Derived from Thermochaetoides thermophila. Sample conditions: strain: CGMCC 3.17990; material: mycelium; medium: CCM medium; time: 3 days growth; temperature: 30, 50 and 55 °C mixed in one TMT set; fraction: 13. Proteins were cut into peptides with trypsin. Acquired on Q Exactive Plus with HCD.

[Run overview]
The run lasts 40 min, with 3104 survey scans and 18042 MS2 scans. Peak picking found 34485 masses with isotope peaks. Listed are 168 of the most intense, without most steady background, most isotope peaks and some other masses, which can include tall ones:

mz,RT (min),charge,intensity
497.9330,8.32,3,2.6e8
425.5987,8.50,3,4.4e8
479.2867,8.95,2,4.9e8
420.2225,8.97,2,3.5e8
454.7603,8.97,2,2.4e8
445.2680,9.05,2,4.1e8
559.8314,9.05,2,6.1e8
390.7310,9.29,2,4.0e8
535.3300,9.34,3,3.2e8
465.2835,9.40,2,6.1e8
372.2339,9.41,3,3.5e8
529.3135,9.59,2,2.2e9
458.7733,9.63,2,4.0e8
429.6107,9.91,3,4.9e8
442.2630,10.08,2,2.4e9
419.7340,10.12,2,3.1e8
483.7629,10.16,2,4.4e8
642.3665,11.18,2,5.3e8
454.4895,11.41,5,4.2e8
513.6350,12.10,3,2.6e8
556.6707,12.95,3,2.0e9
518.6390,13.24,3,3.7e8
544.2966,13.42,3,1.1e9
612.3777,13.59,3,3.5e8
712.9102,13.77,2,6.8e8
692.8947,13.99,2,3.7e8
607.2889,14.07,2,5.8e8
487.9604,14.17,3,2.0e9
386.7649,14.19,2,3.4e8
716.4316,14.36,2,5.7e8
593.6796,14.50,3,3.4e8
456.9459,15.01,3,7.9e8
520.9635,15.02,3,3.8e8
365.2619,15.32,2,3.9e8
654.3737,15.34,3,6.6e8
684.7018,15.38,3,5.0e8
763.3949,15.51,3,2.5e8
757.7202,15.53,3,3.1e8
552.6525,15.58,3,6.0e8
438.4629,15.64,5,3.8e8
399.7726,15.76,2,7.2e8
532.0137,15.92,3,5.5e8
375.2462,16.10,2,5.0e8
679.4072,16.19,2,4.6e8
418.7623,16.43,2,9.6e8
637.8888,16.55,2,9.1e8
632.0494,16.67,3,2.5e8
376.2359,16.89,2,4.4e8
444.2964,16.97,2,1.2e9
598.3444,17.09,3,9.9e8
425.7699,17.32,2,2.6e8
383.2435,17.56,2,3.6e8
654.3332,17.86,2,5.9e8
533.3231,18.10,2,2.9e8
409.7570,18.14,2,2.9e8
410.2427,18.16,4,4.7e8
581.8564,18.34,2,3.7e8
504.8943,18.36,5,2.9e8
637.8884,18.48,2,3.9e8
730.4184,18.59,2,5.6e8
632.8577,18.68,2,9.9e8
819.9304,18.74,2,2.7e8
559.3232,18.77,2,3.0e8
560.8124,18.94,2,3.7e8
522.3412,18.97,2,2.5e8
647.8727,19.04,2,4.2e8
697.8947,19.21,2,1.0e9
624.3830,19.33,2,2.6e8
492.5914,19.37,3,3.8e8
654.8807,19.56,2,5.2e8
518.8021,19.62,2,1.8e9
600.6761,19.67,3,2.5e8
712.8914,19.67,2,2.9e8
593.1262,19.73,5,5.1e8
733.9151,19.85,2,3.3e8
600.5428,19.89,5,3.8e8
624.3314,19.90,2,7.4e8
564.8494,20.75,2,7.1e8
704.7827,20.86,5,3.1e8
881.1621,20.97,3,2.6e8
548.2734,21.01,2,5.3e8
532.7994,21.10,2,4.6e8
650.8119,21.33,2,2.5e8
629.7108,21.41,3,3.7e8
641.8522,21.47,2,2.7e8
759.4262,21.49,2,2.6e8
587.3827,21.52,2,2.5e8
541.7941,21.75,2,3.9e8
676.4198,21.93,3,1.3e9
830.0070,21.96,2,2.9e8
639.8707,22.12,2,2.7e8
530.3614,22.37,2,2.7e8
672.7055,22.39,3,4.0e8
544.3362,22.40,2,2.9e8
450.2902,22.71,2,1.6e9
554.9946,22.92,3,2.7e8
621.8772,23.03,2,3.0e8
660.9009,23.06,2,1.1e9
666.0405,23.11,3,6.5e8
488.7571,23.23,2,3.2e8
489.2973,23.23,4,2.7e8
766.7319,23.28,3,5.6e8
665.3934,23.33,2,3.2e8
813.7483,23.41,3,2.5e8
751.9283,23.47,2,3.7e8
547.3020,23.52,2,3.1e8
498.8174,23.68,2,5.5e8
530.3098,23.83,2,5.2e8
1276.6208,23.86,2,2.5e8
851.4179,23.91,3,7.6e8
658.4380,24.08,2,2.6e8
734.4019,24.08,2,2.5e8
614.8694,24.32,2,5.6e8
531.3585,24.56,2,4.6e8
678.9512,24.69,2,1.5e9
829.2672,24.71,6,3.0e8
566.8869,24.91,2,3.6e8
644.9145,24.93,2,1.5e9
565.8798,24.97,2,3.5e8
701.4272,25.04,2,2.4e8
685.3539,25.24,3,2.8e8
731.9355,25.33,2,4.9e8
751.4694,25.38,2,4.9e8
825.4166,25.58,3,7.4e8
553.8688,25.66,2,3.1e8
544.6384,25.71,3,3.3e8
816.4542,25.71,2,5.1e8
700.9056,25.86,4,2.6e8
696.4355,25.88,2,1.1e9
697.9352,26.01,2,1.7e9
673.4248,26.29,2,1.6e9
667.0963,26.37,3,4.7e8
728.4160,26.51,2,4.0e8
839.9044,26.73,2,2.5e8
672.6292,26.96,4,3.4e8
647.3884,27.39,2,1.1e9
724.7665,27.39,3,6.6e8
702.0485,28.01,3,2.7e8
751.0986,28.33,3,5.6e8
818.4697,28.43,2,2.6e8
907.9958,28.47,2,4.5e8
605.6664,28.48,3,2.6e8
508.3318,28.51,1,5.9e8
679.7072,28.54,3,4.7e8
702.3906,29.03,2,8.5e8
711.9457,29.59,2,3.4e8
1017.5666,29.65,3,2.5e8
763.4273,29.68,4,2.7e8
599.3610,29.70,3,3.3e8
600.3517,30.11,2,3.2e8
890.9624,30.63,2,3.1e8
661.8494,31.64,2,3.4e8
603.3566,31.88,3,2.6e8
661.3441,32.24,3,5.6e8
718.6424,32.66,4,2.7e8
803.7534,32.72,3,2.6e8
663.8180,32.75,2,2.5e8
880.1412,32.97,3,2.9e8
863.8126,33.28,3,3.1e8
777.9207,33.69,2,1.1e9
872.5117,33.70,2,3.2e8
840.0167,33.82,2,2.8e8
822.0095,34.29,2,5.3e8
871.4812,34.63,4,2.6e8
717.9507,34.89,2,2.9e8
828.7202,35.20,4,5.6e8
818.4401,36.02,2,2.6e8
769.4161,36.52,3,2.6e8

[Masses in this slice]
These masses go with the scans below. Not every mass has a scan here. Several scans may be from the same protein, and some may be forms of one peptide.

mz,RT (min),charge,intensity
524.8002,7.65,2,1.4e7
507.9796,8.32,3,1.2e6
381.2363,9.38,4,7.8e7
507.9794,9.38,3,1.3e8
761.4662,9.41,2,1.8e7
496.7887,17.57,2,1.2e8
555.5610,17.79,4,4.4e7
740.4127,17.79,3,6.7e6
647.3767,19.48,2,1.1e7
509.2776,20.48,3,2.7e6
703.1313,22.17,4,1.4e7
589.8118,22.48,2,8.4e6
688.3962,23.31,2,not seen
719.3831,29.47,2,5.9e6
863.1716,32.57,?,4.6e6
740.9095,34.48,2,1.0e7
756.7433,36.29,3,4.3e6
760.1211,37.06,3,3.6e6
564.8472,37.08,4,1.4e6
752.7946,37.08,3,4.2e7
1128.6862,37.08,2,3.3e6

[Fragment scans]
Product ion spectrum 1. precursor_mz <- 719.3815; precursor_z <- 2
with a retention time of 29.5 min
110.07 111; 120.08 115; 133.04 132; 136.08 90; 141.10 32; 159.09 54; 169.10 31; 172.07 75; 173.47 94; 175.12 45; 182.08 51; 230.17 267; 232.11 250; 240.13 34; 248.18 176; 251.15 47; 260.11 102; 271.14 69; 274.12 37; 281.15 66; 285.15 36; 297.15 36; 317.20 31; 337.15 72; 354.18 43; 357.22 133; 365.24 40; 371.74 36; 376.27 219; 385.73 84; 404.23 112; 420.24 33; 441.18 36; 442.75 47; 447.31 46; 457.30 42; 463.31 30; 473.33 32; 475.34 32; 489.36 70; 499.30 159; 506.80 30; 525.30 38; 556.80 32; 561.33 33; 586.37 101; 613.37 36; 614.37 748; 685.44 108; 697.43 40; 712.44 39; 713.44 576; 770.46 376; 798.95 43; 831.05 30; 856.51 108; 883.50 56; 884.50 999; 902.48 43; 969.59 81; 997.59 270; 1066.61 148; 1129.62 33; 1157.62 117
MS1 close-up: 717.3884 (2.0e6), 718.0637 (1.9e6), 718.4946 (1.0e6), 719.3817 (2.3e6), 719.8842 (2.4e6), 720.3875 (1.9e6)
Potential peptides:
#1 [TMT6plex]-SSPLVGNIC[Carbamidomethyl]VY, probability 99%
Source protein: AMP-dependent synthetase/ligase domain-containing protein (CTHT_0030170, G0S3P9, Chaetomium thermophilum)
Matched peaks:
133.04,imm C(cam)
136.08,imm Y
172.07,internal GN
182.08,y1+
230.17,tag ion
232.11,internal C[Carbamidomethyl]V-CO
260.11,internal C[Carbamidomethyl]V
271.14,internal VGN
274.12,internal IC[Carbamidomethyl]
281.15,y2+
285.15,internal GNI
317.20,b1+
404.23,b2+
441.18,y3+
586.37,a4+
614.37,b4+
685.44,a5+
713.44,b5+
770.46,b6+
856.51,a7+
884.50,b7+
969.59,a8+
997.59,b8+
1129.62,a9+
1157.62,b9+

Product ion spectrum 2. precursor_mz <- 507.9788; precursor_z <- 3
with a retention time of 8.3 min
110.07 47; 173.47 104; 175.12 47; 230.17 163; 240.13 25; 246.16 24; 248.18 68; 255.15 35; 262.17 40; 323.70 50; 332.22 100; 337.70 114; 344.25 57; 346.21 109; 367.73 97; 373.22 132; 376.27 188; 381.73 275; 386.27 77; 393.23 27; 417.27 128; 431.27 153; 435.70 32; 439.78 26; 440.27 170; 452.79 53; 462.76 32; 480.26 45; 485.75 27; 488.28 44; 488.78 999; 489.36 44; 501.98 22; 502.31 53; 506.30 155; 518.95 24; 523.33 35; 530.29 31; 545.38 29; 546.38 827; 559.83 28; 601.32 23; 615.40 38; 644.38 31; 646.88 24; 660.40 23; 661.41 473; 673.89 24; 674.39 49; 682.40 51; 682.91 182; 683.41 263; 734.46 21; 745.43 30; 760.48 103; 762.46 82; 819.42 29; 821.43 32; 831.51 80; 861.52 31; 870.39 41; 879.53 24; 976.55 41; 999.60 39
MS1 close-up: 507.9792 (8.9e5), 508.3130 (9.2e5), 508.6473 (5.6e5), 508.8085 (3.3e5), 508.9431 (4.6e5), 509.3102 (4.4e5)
Potential peptides:
#1 [TMT6plex]-RHPAAVDGLK[TMT6plex], probability 99%
Source protein: AMP-dependent synthetase/ligase domain-containing protein (CTHT_0030170, G0S3P9, Chaetomium thermophilum)
Matched peaks:
110.07,imm H
230.17,tag ion
240.13,internal PAA
262.17,b2++
337.70,b4-NH3++
346.21,b4++
373.22,b5-NH3++
376.27,y1+
381.73,b5++
386.27,b1+
431.27,b6++
480.26,b7-NH3++
488.78,b7++
489.36,y2+
501.98,prec-H2O+++
502.31,prec-NH3+++
506.30,b2-NH3+
523.33,b2+
546.38,y3+
559.83,y9-H2O++
644.38,y4-NH3+
661.41,y4+
674.39,b4-NH3+
734.46,a5+
745.43,b5-NH3+
760.48,y5+
762.46,b5+
831.51,y6+
861.52,b6+
976.55,b7+
999.60,y8+

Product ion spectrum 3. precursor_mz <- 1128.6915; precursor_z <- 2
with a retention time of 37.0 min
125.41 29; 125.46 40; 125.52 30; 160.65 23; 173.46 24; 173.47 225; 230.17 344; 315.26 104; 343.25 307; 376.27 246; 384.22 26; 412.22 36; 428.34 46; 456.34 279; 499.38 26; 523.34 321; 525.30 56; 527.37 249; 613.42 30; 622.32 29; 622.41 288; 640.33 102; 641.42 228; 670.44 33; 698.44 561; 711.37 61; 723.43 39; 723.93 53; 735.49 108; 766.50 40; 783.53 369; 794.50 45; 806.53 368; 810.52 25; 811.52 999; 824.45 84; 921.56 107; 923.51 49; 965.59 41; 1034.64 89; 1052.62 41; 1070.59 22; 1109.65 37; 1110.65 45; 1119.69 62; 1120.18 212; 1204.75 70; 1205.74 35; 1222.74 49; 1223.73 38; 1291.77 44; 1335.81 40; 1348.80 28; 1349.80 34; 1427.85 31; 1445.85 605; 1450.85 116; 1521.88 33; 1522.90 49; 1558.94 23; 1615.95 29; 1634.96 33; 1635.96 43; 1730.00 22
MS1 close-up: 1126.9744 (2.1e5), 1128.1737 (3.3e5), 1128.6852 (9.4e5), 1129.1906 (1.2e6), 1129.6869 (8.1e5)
Potential peptides:
#1 [TMT6plex]-LLANGLPGSGLLDAIVFK[TMT6plex], probability 99%
Source protein: AMP-dependent synthetase/ligase domain-containing protein (CTHT_0030170, G0S3P9, Chaetomium thermophilum)
Matched peaks:
230.17,tag ion
315.26,a1+
343.25,b1+
376.27,y1+
412.22,internal PGSGL
428.34,a2+
456.34,b2+
499.38,a3+
523.34,y2+
525.30,internal PGSGLL
527.37,b3+
613.42,a4+
622.41,y3+
641.42,b4+
670.44,a5+
698.44,b5+
723.43,y12++
723.93,y12++ 13C
735.49,y4+
783.53,a6+
794.50,b6-NH3+
806.53,y5+
811.52,b6+
921.56,y6+
965.59,b8+
1034.64,y7+
1052.62,b9+
1109.65,b10+
1110.65,b10+ 13C
1119.69,prec-H2O++
1120.18,prec-NH3++
1204.75,y9+
1222.74,b11+
1291.77,y10+
1335.81,b12+
1348.80,y11+
1349.80,y11+ 13C
1427.85,y12-H2O+
1445.85,y12+
1450.85,b13+
1521.88,b14+
1558.94,y13+
1615.95,y14+
1634.96,b15+
1635.96,b15+ 13C
1730.00,y15+

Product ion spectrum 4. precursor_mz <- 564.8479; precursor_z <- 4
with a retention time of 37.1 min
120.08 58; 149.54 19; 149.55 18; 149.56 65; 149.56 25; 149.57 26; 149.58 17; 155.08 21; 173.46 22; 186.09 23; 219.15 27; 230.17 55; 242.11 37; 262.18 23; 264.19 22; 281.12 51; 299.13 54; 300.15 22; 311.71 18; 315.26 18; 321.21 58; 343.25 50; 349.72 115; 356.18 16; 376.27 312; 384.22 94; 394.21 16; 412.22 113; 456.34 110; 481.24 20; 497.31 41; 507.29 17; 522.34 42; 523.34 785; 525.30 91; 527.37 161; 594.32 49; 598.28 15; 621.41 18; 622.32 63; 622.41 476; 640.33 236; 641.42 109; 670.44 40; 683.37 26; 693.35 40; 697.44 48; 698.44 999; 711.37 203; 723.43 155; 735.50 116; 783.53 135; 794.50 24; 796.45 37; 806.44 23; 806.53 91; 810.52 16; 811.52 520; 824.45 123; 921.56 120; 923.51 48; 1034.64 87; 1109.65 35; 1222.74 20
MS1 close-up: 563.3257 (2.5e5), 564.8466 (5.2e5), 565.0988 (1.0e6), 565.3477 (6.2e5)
Same neutral mass as scan 3, in a different charge state and at about the same time. The peaks in common include scan 3's y1+, y2+, y3+, y4+, y5+, y6+, y7+ and y12++.
Potential peptides:
#1 [TMT6plex]-LLANGLPGSGLLDAIVFK[TMT6plex], probability 99%
Source protein: AMP-dependent synthetase/ligase domain-containing protein (CTHT_0030170, G0S3P9, Chaetomium thermophilum)
Matched peaks:
120.08,imm F
155.08,internal PG
186.09,internal AN
230.17,tag ion
242.11,internal PGS
262.18,y2++
299.13,internal PGSG
300.15,internal LDA
311.71,y3++
315.26,a1+
343.25,b1+
376.27,y1+
412.22,internal PGSGL
456.34,b2+
523.34,y2+
525.30,internal PGSGLL
527.37,b3+
622.41,y3+
641.42,b4+
670.44,a5+
698.44,b5+
723.43,y12++
735.50,y4+
783.53,a6+
794.50,b6-NH3+
806.53,y5+
811.52,b6+
921.56,y6+
1034.64,y7+
1109.65,b10+
1222.74,b11+

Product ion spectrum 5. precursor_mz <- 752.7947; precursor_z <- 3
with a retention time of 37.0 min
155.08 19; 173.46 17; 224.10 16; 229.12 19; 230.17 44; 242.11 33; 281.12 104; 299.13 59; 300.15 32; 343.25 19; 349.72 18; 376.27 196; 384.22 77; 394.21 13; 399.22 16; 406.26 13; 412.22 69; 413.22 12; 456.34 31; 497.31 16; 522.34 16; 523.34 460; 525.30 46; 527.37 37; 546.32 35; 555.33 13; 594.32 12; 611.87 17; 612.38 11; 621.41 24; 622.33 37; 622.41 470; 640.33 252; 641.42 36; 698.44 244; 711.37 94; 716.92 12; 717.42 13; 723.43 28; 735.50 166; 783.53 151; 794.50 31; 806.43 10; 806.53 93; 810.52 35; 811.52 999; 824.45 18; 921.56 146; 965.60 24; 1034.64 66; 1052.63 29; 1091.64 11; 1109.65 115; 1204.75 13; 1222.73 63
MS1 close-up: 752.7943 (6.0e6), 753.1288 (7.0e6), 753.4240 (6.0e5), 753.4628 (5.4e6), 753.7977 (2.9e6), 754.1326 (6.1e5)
Same neutral mass as scan 4, in a different charge state and at about the same time. Shared peaks include scan 4's y1+, y2+, y3+, y4+, y5+, y6+, y7+ and y12++.
Potential peptides:
#1 [TMT6plex]-LLANGLPGSGLLDAIVFK[TMT6plex], probability 99%
Source protein: AMP-dependent synthetase/ligase domain-containing protein (CTHT_0030170, G0S3P9, Chaetomium thermophilum)
Matched peaks:
155.08,internal PG
224.10,internal PGS-H2O
229.12,internal LD
230.17,tag ion
242.11,internal PGS
299.13,internal PGSG
300.15,internal LDA
343.25,b1+
376.27,y1+
399.22,internal GLLD
412.22,internal PGSGL
456.34,b2+
523.34,y2+
525.30,internal PGSGLL
527.37,b3+
622.41,y3+
641.42,b4+
698.44,b5+
723.43,y12++
735.50,y4+
783.53,a6+
794.50,b6-NH3+
806.53,y5+
811.52,b6+
921.56,y6+
965.60,b8+
1034.64,y7+
1052.63,b9+
1091.64,b10-H2O+
1109.65,b10+
1204.75,y9+
1222.73,b11+

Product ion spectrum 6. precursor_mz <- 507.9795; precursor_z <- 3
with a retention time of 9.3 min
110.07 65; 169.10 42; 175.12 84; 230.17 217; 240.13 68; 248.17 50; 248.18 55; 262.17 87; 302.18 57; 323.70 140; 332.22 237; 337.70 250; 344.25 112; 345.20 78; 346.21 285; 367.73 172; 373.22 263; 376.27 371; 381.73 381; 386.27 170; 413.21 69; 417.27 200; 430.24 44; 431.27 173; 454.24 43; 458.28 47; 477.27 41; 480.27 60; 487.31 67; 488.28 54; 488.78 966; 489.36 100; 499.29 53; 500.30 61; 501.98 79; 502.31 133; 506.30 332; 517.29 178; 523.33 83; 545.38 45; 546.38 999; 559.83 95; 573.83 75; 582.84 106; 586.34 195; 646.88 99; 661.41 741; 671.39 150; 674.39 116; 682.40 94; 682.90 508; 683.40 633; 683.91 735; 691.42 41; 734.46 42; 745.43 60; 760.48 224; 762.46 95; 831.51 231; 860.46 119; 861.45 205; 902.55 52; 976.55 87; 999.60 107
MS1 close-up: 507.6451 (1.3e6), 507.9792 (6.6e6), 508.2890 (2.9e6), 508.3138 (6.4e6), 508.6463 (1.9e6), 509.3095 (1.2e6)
Same precursor as scan 2. Shared peaks include scan 2's b7++, y1+, y2+, y3+, y4+, y5+, y6+ and y8+.
Potential peptides:
#1 [TMT6plex]-RHPAAVDGLK[TMT6plex], probability 99%
Source protein: AMP-dependent synthetase/ligase domain-containing protein (CTHT_0030170, G0S3P9, Chaetomium thermophilum)
Matched peaks:
110.07,imm H
169.10,internal PA
230.17,tag ion
240.13,internal PAA
262.17,b2++
302.18,b3-NH3++
337.70,b4-NH3++
346.21,b4++
373.22,b5-NH3++
376.27,y1+
381.73,b5++
386.27,b1+
431.27,b6++
480.27,b7-NH3++
488.78,b7++
489.36,y2+
500.30,y8++
501.98,prec-H2O+++
502.31,prec-NH3+++
506.30,b2-NH3+
517.29,b8++
523.33,b2+
546.38,y3+
559.83,y9-H2O++
573.83,b9++
661.41,y4+
674.39,b4-NH3+
691.42,b4+
734.46,a5+
745.43,b5-NH3+
760.48,y5+
762.46,b5+
831.51,y6+
902.55,y7+
976.55,b7+
999.60,y8+

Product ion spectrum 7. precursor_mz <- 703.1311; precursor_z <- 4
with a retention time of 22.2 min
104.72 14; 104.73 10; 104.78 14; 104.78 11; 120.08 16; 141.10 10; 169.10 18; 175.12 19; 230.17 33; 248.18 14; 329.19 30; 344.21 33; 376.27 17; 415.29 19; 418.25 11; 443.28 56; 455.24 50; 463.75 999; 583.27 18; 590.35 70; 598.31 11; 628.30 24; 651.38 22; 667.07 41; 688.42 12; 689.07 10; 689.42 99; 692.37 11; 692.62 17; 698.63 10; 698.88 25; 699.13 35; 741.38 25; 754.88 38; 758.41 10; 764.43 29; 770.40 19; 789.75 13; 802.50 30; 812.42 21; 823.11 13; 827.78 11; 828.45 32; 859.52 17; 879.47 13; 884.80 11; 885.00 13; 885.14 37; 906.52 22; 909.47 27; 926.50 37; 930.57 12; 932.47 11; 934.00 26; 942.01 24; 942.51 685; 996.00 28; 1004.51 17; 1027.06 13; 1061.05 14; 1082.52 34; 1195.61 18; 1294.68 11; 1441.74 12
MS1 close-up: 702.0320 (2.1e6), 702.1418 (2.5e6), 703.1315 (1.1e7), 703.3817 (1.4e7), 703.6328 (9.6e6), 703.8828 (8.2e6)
Potential peptides:
#1 [TMT6plex]-NVFVIGATNRPEQLDPALC[Carbamidomethyl]RPGR, probability 99%
Source protein: Putative cell division control protein (CTHT_0027280, G0S6Y2, Chaetomium thermophilum)
Matched peaks:
120.08,imm F
141.10,internal PA-CO
169.10,internal PA
175.12,y1+
230.17,tag ion
329.19,y3+
344.21,b1+
415.29,a2+
443.28,b2+
455.24,y8-NH3++
463.75,y8++
583.27,internal PEQLD
590.35,b3+
598.31,internal PALC[Carbamidomethyl]R
628.30,y5-NH3+
651.38,b10++
689.42,b4+
698.63,prec-H2O++++
698.88,prec-NH3++++
699.13,prec-NH3++++ 13C
741.38,y6-NH3+
754.88,y13++
758.41,y6+
764.43,b12++
789.75,y21+++
802.50,b5+
812.42,y7-NH3+
827.78,b20+++
828.45,b13++
859.52,b6+
885.00,b14++
909.47,y8-NH3+
926.50,y8+
930.57,b7+
934.00,b15-NH3++
942.51,b15++
996.00,y18-NH3++
1004.51,y18++
1061.05,y19++

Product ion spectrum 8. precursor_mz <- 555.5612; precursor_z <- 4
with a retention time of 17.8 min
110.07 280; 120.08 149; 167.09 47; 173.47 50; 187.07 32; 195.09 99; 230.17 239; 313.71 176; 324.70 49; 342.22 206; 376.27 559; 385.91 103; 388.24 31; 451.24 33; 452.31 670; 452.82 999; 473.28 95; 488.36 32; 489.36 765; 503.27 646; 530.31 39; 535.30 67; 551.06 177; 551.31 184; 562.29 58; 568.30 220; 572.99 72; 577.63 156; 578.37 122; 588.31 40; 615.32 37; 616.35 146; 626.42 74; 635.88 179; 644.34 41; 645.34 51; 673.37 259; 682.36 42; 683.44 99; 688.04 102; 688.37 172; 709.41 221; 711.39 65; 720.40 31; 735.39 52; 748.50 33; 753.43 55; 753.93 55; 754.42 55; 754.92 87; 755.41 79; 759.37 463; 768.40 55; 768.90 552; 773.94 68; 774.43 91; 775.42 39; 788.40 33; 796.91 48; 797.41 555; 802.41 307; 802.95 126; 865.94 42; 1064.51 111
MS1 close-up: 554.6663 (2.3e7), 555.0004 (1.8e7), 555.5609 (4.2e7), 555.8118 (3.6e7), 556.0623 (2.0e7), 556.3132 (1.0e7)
Potential peptides:
#1 [TMT6plex]-TGDIGEFDK[TMT6plex]N[Deamidated]GHLK[TMT6plex], probability 99%
Source protein: AMP-dependent synthetase/ligase domain-containing protein (CTHT_0030170, G0S3P9, Chaetomium thermophilum)
Matched peaks:
110.07,imm H
120.08,imm F
167.09,internal GH-CO
187.07,internal GE
195.09,internal GH
230.17,tag ion
313.71,y3++
342.22,y4++
376.27,y1+
385.91,y6+++
388.24,b2+
473.28,y8+++
489.36,y2+
503.27,b3+
530.31,internal K[TMT6plex]N[Deamidated]G
535.30,y10+++
551.06,prec-H2O++++
551.31,prec-NH3++++
572.99,y11+++
577.63,b12+++
578.37,y6++
588.31,internal DK[TMT6plex]N[Deamidated]
615.32,b13+++
616.35,b4+
626.42,y3+
635.88,y7++
645.34,internal DK[TMT6plex]N[Deamidated]G
673.37,b5+
683.44,y4+
709.41,y8++
711.39,b9++
735.39,internal FDK[TMT6plex]N[Deamidated]
768.90,b10++
773.94,y9++
788.40,b11-H2O++
797.41,b11++
802.41,b6+
865.94,b12++
1064.51,b8+

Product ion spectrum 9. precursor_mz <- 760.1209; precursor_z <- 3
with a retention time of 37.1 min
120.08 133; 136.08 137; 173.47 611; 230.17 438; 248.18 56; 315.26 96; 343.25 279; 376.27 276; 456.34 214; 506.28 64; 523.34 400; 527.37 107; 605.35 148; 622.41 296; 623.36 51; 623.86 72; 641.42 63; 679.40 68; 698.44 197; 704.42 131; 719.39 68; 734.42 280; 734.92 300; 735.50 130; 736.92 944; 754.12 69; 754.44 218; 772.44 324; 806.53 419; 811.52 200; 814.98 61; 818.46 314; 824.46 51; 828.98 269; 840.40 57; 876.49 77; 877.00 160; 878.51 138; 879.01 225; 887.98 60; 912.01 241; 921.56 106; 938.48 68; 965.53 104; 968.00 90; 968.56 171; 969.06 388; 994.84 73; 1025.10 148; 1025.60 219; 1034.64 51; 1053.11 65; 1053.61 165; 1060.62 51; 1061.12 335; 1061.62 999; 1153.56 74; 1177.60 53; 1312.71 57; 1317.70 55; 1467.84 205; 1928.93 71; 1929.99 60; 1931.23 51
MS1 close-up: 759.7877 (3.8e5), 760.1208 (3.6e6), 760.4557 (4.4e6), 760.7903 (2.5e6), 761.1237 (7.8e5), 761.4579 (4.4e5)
Potential peptides: no peptide assigned

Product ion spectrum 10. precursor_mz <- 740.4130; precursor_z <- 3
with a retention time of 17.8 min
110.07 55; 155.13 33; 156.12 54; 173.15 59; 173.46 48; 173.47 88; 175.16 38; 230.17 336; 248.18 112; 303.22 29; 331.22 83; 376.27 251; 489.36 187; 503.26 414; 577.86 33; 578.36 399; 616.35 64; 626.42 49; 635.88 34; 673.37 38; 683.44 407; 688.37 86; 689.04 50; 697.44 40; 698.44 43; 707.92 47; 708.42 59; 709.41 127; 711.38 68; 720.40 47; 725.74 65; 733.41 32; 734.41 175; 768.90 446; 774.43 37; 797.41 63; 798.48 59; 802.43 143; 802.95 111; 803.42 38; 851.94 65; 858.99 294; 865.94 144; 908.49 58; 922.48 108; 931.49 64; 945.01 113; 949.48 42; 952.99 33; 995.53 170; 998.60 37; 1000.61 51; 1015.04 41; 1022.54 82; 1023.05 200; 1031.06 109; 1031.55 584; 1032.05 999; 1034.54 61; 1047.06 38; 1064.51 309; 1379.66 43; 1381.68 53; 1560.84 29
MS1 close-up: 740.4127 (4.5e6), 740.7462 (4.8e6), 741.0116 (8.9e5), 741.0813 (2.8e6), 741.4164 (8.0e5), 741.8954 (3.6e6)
The same neutral mass as scan 8, at another charge and at about the same time. Recurring here: that scan's b12++, y1+, y2+, y3+, y4+, y6++, y7++ and y8++.
Potential peptides:
#1 [TMT6plex]-TGDIGEFDK[TMT6plex]N[Deamidated]GHLK[TMT6plex], probability 99%
Source protein: AMP-dependent synthetase/ligase domain-containing protein (CTHT_0030170, G0S3P9, Chaetomium thermophilum)
Matched peaks:
110.07,imm H
230.17,tag ion
303.22,a1+
331.22,b1+
376.27,y1+
489.36,y2+
503.26,b3+
578.36,y6++
616.35,b4+
626.42,y3+
635.88,y7++
673.37,b5+
683.44,y4+
709.41,y8++
711.38,b9++
734.41,prec-H2O+++
768.90,b10++
797.41,b11++
858.99,y11++
865.94,b12++
922.48,b13++
945.01,y13++
949.48,b7+
1064.51,b8+

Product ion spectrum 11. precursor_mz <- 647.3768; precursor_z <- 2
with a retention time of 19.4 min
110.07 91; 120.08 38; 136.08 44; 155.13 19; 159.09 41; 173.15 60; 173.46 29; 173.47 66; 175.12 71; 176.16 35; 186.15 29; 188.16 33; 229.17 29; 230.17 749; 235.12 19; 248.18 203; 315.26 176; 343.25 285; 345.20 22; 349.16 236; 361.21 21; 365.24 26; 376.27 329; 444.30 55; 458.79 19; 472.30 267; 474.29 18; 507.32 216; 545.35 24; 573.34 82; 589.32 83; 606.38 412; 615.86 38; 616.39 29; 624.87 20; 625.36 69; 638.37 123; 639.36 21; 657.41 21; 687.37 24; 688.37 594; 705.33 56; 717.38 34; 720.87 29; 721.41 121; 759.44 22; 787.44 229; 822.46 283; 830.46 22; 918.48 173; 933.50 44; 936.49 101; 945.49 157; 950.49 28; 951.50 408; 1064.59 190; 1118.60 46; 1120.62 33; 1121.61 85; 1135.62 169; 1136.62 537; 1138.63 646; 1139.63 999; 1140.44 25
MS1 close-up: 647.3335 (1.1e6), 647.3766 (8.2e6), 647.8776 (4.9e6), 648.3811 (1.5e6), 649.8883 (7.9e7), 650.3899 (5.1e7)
Potential peptides:
#1 [TMT6plex]-IETDVMK[TMT6plex], probability 99%
Source protein: Putative ubiquitin carrier protein (CTHT_0040610, G0SA11, Chaetomium thermophilum)
Matched peaks:
230.17,tag ion
315.26,a1+
343.25,b1+
361.21,y4++
376.27,y1+
444.30,a2+
472.30,b2+
507.32,y2+
545.35,a3+
573.34,b3+
606.38,y3+
638.37,prec-H2O++
688.37,b4+
721.41,y4+
759.44,a5+
787.44,b5+
822.46,y5+
918.48,b6+
933.50,y6-H2O+
951.50,y6+

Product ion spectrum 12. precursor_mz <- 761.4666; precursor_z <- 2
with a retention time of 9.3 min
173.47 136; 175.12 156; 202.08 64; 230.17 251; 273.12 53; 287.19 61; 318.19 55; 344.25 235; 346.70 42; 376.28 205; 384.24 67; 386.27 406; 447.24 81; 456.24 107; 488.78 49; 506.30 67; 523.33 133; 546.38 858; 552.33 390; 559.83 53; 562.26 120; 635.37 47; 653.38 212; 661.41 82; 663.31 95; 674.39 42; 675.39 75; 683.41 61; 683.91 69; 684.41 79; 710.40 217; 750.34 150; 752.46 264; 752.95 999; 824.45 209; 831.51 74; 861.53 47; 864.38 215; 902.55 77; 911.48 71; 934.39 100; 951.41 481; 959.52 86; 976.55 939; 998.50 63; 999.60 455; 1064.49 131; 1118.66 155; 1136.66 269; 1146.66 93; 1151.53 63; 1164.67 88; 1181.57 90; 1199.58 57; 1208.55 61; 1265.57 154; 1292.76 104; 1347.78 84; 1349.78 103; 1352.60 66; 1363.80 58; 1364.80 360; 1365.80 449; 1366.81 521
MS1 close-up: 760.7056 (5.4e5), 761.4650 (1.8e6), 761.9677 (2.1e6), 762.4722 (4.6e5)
Same neutral mass as scan 6, in a different charge state and at about the same time. Shared peaks include scan 6's b7+, b7++, y1+, y3+, y4+, y6+, y7+ and y8+.
Potential peptides:
#1 [TMT6plex]-RHPAAVDGLK[TMT6plex], probability 99%
Source protein: AMP-dependent synthetase/ligase domain-containing protein (CTHT_0030170, G0S3P9, Chaetomium thermophilum)
Matched peaks:
230.17,tag ion
376.28,y1+
386.27,b1+
488.78,b7++
506.30,b2-NH3+
523.33,b2+
546.38,y3+
559.83,y9-H2O++
661.41,y4+
674.39,b4-NH3+
752.46,prec-H2O++
752.95,prec-NH3++
831.51,y6+
861.53,b6+
902.55,y7+
959.52,b7-NH3+
976.55,b7+
999.60,y8+
1118.66,y9-H2O+
1136.66,y9+
1146.66,b9+

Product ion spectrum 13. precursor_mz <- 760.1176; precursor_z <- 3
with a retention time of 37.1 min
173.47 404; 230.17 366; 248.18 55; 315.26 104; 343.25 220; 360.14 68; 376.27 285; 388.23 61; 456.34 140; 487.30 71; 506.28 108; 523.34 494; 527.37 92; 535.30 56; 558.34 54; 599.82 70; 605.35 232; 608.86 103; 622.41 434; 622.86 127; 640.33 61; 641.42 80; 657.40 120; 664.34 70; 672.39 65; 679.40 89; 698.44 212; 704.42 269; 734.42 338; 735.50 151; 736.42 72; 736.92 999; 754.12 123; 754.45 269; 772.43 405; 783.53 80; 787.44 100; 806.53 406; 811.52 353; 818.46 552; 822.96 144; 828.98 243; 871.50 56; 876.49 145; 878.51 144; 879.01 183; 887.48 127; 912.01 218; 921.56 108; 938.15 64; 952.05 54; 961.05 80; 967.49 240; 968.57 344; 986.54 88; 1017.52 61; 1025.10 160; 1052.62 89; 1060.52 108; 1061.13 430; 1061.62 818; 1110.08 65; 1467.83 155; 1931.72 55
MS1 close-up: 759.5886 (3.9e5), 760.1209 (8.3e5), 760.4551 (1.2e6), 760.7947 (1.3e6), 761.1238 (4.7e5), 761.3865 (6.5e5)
Relative to scan 3, the neutral mass is about 21.96 Da heavier. The peaks in common include scan 3's b4+, b5+, b6+, y1+, y2+, y3+, y4+ and y5+. Shifted by that mass, divided by the ion's charge: scan 3's y12+ to 1467.83, y12++ to 734.42.
Potential peptides:
#1 [TMT6plex]-LLANGLPGSGLLDAIVFK[TMT6plex] plus a sodium ion in place of a proton (+21.982 Da), site not determined, probability 90%
Source protein: AMP-dependent synthetase/ligase domain-containing protein (CTHT_0030170, G0S3P9, Chaetomium thermophilum)
Matched peaks:
230.17,tag ion
315.26,a1+
343.25,b1+
376.27,y1+
456.34,b2+
523.34,y2+
527.37,b3+
622.41,y3+
641.42,b4+
698.44,b5+
734.42,y12++
735.50,y4+
754.12,prec-H2O+++
754.45,prec-NH3+++
783.53,a6+
806.53,y5+
811.52,b6+
876.49,y15++
912.01,y16++
1467.83,y12+

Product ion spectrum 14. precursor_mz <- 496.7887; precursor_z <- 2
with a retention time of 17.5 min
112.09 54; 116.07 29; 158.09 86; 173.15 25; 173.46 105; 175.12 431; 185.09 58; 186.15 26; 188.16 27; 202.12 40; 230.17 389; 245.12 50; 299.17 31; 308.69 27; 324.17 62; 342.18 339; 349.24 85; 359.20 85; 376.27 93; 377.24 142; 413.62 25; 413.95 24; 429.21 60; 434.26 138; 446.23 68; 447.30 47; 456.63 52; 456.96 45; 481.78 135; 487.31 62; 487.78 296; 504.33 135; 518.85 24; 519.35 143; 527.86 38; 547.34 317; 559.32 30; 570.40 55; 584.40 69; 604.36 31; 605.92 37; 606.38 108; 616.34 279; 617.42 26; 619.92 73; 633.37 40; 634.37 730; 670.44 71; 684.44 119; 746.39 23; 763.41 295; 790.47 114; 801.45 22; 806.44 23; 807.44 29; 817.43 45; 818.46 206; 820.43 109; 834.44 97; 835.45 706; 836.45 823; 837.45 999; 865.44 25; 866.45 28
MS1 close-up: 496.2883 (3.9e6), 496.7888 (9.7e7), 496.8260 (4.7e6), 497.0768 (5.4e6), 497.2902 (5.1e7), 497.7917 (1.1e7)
Potential peptides:
#1 [TMT6plex]-FGLSPSR, probability 99%
Source protein: Putative cell division control protein (CTHT_0027280, G0S6Y2, Chaetomium thermophilum)
Matched peaks:
112.09,imm R-NH3
158.09,y1-NH3+
175.12,y1+
230.17,tag ion
245.12,y2-NH3+
342.18,y3-NH3+
349.24,a1+
359.20,y3+
377.24,b1+
429.21,y4-NH3+
434.26,b2+
446.23,y4+
487.78,prec-H2O++
519.35,a3+
547.34,b3+
559.32,y5+
606.38,a4+
616.34,y6+
634.37,b4+
790.47,a6+
818.46,b6+

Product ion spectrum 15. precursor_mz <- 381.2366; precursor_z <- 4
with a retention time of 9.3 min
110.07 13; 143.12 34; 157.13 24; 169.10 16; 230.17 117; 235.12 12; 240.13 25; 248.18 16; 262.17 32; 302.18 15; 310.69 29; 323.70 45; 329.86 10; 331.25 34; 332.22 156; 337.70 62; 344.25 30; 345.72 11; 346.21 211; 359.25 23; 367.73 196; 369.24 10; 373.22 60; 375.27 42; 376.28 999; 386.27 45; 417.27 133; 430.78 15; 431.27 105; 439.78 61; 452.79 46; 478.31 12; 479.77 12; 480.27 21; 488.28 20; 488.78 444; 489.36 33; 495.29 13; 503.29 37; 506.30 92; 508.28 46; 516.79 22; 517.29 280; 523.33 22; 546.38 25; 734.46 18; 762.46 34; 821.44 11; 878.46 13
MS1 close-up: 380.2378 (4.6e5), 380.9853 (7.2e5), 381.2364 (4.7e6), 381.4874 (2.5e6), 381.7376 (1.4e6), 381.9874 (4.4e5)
Same neutral mass as scan 6, in a different charge state and at about the same time. The peaks in common include that scan's b4++, b5+, b6++, b7++, b8++, y1+, y2+ and y3+.
Potential peptides:
#1 [TMT6plex]-RHPAAVDGLK[TMT6plex], probability 99%
Source protein: AMP-dependent synthetase/ligase domain-containing protein (CTHT_0030170, G0S3P9, Chaetomium thermophilum)
Matched peaks:
110.07,imm H
169.10,internal PA
230.17,tag ion
235.12,internal HP
240.13,internal PAA
262.17,b2++
302.18,b3-NH3++
310.69,b3++
337.70,b4-NH3++
346.21,b4++
359.25,y1-NH3+
373.22,b5-NH3++
376.28,y1+
386.27,b1+
431.27,b6++
479.77,b7-H2O++
480.27,b7-NH3++
488.78,b7++
489.36,y2+
506.30,b2-NH3+
508.28,b8-H2O++
517.29,b8++
523.33,b2+
546.38,y3+
734.46,a5+
762.46,b5+

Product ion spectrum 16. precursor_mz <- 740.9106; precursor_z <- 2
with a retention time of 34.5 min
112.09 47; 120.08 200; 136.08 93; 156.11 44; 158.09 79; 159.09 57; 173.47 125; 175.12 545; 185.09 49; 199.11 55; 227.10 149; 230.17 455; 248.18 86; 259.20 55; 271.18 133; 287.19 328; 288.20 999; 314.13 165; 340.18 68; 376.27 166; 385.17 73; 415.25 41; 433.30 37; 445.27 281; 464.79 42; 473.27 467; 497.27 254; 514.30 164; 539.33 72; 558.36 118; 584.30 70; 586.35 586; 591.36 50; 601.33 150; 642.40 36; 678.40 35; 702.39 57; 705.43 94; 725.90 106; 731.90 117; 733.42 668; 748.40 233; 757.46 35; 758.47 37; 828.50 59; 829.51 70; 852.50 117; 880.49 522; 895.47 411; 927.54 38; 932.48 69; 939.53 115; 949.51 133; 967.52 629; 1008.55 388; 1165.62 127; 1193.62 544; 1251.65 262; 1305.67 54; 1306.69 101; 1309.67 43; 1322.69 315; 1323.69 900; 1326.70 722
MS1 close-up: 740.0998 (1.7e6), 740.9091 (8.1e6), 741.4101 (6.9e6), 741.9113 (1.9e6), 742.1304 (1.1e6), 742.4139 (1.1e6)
Potential peptides:
#1 [TMT6plex]-GWLFFSPELR, probability 99%
Source protein: peptidyl-tRNA hydrolase (CTHT_0002220, G0RZA0, Chaetomium thermophilum)
Matched peaks:
112.09,imm R-NH3
120.08,imm F
158.09,y1-NH3+
159.09,imm W
175.12,y1+
185.09,internal SP
199.11,internal PE-CO
227.10,internal PE
230.17,tag ion
259.20,a1+
271.18,y2-NH3+
287.19,b1+
288.20,y2+
314.13,internal SPE
340.18,internal PEL
445.27,a2+
473.27,b2+
497.27,y4-NH3+
514.30,y4+
558.36,a3+
584.30,y5-NH3+
586.35,b3+
601.33,y5+
705.43,a4+
731.90,prec-H2O++
733.42,b4+
748.40,y6+
852.50,a5+
880.49,b5+
895.47,y7+
939.53,a6+
949.51,b6-H2O+
967.52,b6+
1008.55,y8+
1165.62,a8+
1193.62,b8+
Likely also present: [TMT6plex]-AITIEAVAQVALESGGTK[TMT6plex]/3 at m/z 739.43, with y1+ 376.27, y4+ 591.36, y5+ 678.40, b5+ 757.46, b6+ 828.50

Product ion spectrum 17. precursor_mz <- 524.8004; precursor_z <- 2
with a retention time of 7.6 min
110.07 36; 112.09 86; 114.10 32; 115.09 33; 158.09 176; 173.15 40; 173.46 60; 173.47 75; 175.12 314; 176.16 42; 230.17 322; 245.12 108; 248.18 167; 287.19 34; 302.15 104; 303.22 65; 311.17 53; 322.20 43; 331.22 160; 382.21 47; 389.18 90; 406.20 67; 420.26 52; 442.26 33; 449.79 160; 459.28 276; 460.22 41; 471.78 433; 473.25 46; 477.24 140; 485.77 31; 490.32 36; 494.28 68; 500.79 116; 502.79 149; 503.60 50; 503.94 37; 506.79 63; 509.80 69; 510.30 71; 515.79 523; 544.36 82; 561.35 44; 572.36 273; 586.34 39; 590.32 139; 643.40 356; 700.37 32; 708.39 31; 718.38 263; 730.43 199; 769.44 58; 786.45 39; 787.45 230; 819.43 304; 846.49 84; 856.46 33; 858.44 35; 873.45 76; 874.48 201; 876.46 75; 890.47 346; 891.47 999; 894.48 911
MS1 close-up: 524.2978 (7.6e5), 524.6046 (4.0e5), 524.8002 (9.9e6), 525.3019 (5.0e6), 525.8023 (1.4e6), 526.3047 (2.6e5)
Potential peptides:
#1 [TMT6plex]-TQIASGSR, probability 99%
Source protein: peptidyl-tRNA hydrolase (CTHT_0002220, G0RZA0, Chaetomium thermophilum)
Matched peaks:
112.09,imm R-NH3
158.09,y1-NH3+
175.12,y1+
230.17,tag ion
245.12,y2-NH3+
302.15,y3-NH3+
303.22,a1+
331.22,b1+
389.18,y4-NH3+
406.20,y4+
459.28,b2+
460.22,y5-NH3+
477.24,y5+
515.79,prec-H2O++
544.36,a3+
572.36,b3+
590.32,y6+
643.40,b4+
700.37,y7-H2O+
718.38,y7+
730.43,b5+
769.44,b6-H2O+
787.45,b6+
846.49,a7+
856.46,b7-H2O+
874.48,b7+

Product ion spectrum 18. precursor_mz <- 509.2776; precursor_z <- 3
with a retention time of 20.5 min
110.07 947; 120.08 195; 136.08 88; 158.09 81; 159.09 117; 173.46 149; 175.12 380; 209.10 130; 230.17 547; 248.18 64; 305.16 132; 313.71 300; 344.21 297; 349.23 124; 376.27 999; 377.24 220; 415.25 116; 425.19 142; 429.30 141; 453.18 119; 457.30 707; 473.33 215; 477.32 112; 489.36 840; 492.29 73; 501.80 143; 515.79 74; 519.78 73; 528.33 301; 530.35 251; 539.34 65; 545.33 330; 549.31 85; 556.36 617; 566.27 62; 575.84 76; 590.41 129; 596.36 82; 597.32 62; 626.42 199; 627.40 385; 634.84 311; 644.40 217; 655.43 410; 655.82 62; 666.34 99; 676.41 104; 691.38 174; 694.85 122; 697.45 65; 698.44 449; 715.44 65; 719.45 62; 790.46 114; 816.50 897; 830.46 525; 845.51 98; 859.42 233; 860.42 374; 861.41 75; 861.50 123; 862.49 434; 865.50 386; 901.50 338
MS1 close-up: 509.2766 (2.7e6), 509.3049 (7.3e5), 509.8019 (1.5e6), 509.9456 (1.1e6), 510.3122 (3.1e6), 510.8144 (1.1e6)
Potential peptides:
#1 [TMT6plex]-YFGFDHGPK[TMT6plex], probability 65%
Source protein: Anaphase-promoting complex subunit 4 (CTHT_0026320, G0S6I3, Chaetomium thermophilum), if the peptide is right
Matched peaks:
110.07,imm H
120.08,imm F
136.08,imm Y
230.17,tag ion
376.27,y1+
473.33,y2+
530.35,y3+
597.32,b3+
859.42,b5+
Likely also present: [TMT6plex]-FPAVADAHIK[TMT6plex]/3 at m/z 509.64, with y2+ 489.36, b3+ 545.33, y3+ 626.42, b4+ 644.40, y4+ 697.45, b5+ 715.44, b6+ 830.46, b7+ 901.50

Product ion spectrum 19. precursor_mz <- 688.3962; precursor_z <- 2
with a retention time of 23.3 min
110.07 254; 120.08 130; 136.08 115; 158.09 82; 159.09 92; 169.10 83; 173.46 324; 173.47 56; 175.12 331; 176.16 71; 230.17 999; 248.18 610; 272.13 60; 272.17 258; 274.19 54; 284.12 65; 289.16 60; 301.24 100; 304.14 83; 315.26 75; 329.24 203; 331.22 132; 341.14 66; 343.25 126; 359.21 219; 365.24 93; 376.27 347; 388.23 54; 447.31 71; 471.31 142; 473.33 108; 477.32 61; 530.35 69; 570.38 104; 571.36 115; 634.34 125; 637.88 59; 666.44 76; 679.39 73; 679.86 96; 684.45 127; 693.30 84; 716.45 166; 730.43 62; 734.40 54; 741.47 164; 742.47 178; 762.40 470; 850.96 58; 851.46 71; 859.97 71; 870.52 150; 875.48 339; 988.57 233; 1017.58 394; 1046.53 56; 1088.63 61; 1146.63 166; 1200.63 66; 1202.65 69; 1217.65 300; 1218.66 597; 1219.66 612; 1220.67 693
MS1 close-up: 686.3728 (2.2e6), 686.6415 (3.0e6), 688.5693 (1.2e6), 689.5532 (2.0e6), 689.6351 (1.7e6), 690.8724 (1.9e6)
Potential peptides:
#1 [TMT6plex]-EFGAQIIVGGR, probability 99%
Source protein: Uncharacterized protein (CTHT_0035010, G0S6N5, Chaetomium thermophilum)
Matched peaks:
120.08,imm F
158.09,y1-NH3+
175.12,y1+
230.17,tag ion
272.13,y3-NH3+
289.16,y3+
331.22,a1+
359.21,b1+
388.23,y4+
634.34,b4+
679.39,prec-H2O++
734.40,a5+
762.40,b5+
870.52,y9+
875.48,b6+
988.57,b7+
1017.58,y10+

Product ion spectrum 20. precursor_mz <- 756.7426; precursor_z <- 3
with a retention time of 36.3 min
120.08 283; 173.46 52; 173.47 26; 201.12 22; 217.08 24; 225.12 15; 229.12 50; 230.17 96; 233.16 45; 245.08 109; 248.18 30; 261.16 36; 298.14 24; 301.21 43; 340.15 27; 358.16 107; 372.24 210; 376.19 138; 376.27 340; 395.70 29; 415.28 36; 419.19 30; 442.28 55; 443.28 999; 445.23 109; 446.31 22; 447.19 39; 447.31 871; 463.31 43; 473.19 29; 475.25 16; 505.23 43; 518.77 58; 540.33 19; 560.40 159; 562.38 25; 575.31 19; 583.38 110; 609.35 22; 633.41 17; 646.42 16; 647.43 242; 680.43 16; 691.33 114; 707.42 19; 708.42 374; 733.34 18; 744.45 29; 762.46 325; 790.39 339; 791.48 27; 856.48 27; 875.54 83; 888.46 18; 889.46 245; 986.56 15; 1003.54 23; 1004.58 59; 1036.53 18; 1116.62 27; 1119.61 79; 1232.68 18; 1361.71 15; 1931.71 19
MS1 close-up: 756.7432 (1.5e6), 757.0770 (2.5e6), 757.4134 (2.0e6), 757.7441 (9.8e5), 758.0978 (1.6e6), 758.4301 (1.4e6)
Potential peptides:
#1 [TMT6plex]-AAAPC[Trioxidation]VVFLDELDSIAK[TMT6plex], probability 90%
Source protein: Putative cell division control protein (CTHT_0027280, G0S6Y2, Chaetomium thermophilum)
Matched peaks:
120.08,imm F
201.12,internal SI
217.08,internal DE-CO
229.12,internal LD
230.17,tag ion
233.16,internal FL-CO
245.08,internal DE
261.16,internal FL
301.21,b1+
340.15,internal LDE-H2O
358.16,internal LDE
372.24,b2+
376.19,internal FLD
376.27,y1+
415.28,a3+
443.28,b3+
447.19,internal PC[Trioxidation]VV
447.31,y2+
473.19,internal DELD
475.25,internal VFLD
505.23,internal FLDE
540.33,b4+
560.40,y3+
647.43,y4+
691.33,b5+
744.45,y5-H2O+
762.46,y5+
790.39,b6+
875.54,y6+
889.46,b7+
986.56,y7-H2O+
1004.58,y7+
1036.53,b8+
1119.61,y8+
1232.68,y9+

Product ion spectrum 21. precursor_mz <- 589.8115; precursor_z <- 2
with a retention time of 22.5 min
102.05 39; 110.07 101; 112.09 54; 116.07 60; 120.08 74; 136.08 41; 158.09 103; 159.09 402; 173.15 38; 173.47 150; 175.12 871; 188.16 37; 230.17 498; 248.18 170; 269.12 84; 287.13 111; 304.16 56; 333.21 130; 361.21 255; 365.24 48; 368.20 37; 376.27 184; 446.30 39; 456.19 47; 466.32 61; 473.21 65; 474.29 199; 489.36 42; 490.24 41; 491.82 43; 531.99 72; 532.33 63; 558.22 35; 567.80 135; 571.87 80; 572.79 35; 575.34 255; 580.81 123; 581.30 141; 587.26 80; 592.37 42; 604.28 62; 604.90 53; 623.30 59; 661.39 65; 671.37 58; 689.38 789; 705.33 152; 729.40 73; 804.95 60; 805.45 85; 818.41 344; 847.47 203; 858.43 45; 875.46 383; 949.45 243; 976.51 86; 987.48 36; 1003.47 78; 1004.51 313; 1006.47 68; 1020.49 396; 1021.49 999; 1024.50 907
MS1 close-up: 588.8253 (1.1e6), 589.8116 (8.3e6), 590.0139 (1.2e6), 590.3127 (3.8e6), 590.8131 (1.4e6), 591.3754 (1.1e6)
Potential peptides:
#1 [TMT6plex]-MLTNWER, probability 99%
Source protein: peptidyl-tRNA hydrolase (CTHT_0002220, G0RZA0, Chaetomium thermophilum)
Matched peaks:
102.05,imm E
112.09,imm R-NH3
158.09,y1-NH3+
159.09,imm W
175.12,y1+
230.17,tag ion
287.13,y2-NH3+
304.16,y2+
333.21,a1+
361.21,b1+
446.30,a2+
473.21,y3-NH3+
474.29,b2+
490.24,y3+
575.34,b3+
580.81,prec-H2O++
581.30,prec-NH3++
587.26,y4-NH3+
604.28,y4+
661.39,a4+
671.37,b4-H2O+
689.38,b4+
705.33,y5+
818.41,y6+
847.47,a5+
875.46,b5+
976.51,a6+
987.48,b6-NH3+
1004.51,b6+

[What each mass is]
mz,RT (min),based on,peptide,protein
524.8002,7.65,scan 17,[TMT6plex]-TQIASGSR,peptidyl-tRNA hydrolase (G0RZA0)
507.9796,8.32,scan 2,[TMT6plex]-RHPAAVDGLK[TMT6plex],AMP-dependent synthetase/ligase domain-containing protein (G0S3P9)
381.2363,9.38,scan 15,[TMT6plex]-RHPAAVDGLK[TMT6plex],AMP-dependent synthetase/ligase domain-containing protein (G0S3P9)
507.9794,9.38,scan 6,[TMT6plex]-RHPAAVDGLK[TMT6plex],AMP-dependent synthetase/ligase domain-containing protein (G0S3P9)
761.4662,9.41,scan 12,[TMT6plex]-RHPAAVDGLK[TMT6plex],AMP-dependent synthetase/ligase domain-containing protein (G0S3P9)
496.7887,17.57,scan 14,[TMT6plex]-FGLSPSR,Putative cell division control protein (G0S6Y2)
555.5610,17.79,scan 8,[TMT6plex]-TGDIGEFDK[TMT6plex]N[Deamidated]GHLK[TMT6plex],AMP-dependent synthetase/ligase domain-containing protein (G0S3P9)
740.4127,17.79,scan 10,[TMT6plex]-TGDIGEFDK[TMT6plex]N[Deamidated]GHLK[TMT6plex],AMP-dependent synthetase/ligase domain-containing protein (G0S3P9)
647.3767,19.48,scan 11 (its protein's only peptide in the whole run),[TMT6plex]-IETDVMK[TMT6plex],Putative ubiquitin carrier protein (G0SA11) (rests on one peptide)
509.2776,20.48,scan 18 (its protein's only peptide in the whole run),[TMT6plex]-YFGFDHGPK[TMT6plex] (uncertain),"Anaphase-promoting complex subunit 4 (G0S6I3), if the peptide is right (rests on one peptide)"
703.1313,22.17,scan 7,[TMT6plex]-NVFVIGATNRPEQLDPALC[Carbamidomethyl]RPGR,Putative cell division control protein (G0S6Y2)
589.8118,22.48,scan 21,[TMT6plex]-MLTNWER,peptidyl-tRNA hydrolase (G0RZA0)
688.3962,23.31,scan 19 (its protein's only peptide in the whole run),[TMT6plex]-EFGAQIIVGGR,Uncharacterized protein (G0S6N5) (rests on one peptide)
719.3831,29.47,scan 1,[TMT6plex]-SSPLVGNIC[Carbamidomethyl]VY,AMP-dependent synthetase/ligase domain-containing protein (G0S3P9)
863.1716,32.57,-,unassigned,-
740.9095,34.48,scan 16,[TMT6plex]-GWLFFSPELR,peptidyl-tRNA hydrolase (G0RZA0)
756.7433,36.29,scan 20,[TMT6plex]-AAAPC[Trioxidation]VVFLDELDSIAK[TMT6plex],Putative cell division control protein (G0S6Y2)
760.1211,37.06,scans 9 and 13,"[TMT6plex]-LLANGLPGSGLLDAIVFK[TMT6plex], carrying a sodium ion in place of a proton (+21.982 Da) at an undetermined site",AMP-dependent synthetase/ligase domain-containing protein (G0S3P9)
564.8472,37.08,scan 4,[TMT6plex]-LLANGLPGSGLLDAIVFK[TMT6plex],AMP-dependent synthetase/ligase domain-containing protein (G0S3P9)
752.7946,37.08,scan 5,[TMT6plex]-LLANGLPGSGLLDAIVFK[TMT6plex],AMP-dependent synthetase/ligase domain-containing protein (G0S3P9)
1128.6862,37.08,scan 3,[TMT6plex]-LLANGLPGSGLLDAIVFK[TMT6plex],AMP-dependent synthetase/ligase domain-containing protein (G0S3P9)

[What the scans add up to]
- Scans 1, 2, 3, 4, 5, 6, 8, 10, 12, 13 and 15: 4 peptides of AMP-dependent synthetase/ligase domain-containing protein (CTHT_0030170, G0S3P9, Chaetomium thermophilum). These scans cover residues 36-45, 397-414, 536-549 and 577-587 of its 694 residues.
- Scans 7, 14 and 20: 3 peptides of Putative cell division control protein (CTHT_0027280, G0S6Y2, Chaetomium thermophilum). These scans cover residues 523-529, 585-601 and 633-655 of its 819 residues.
- Scans 16, 17 and 21: 3 peptides of peptidyl-tRNA hydrolase (CTHT_0002220, G0RZA0, Chaetomium thermophilum). These scans cover residues 38-47, 161-167 and 206-213 of its 236 residues.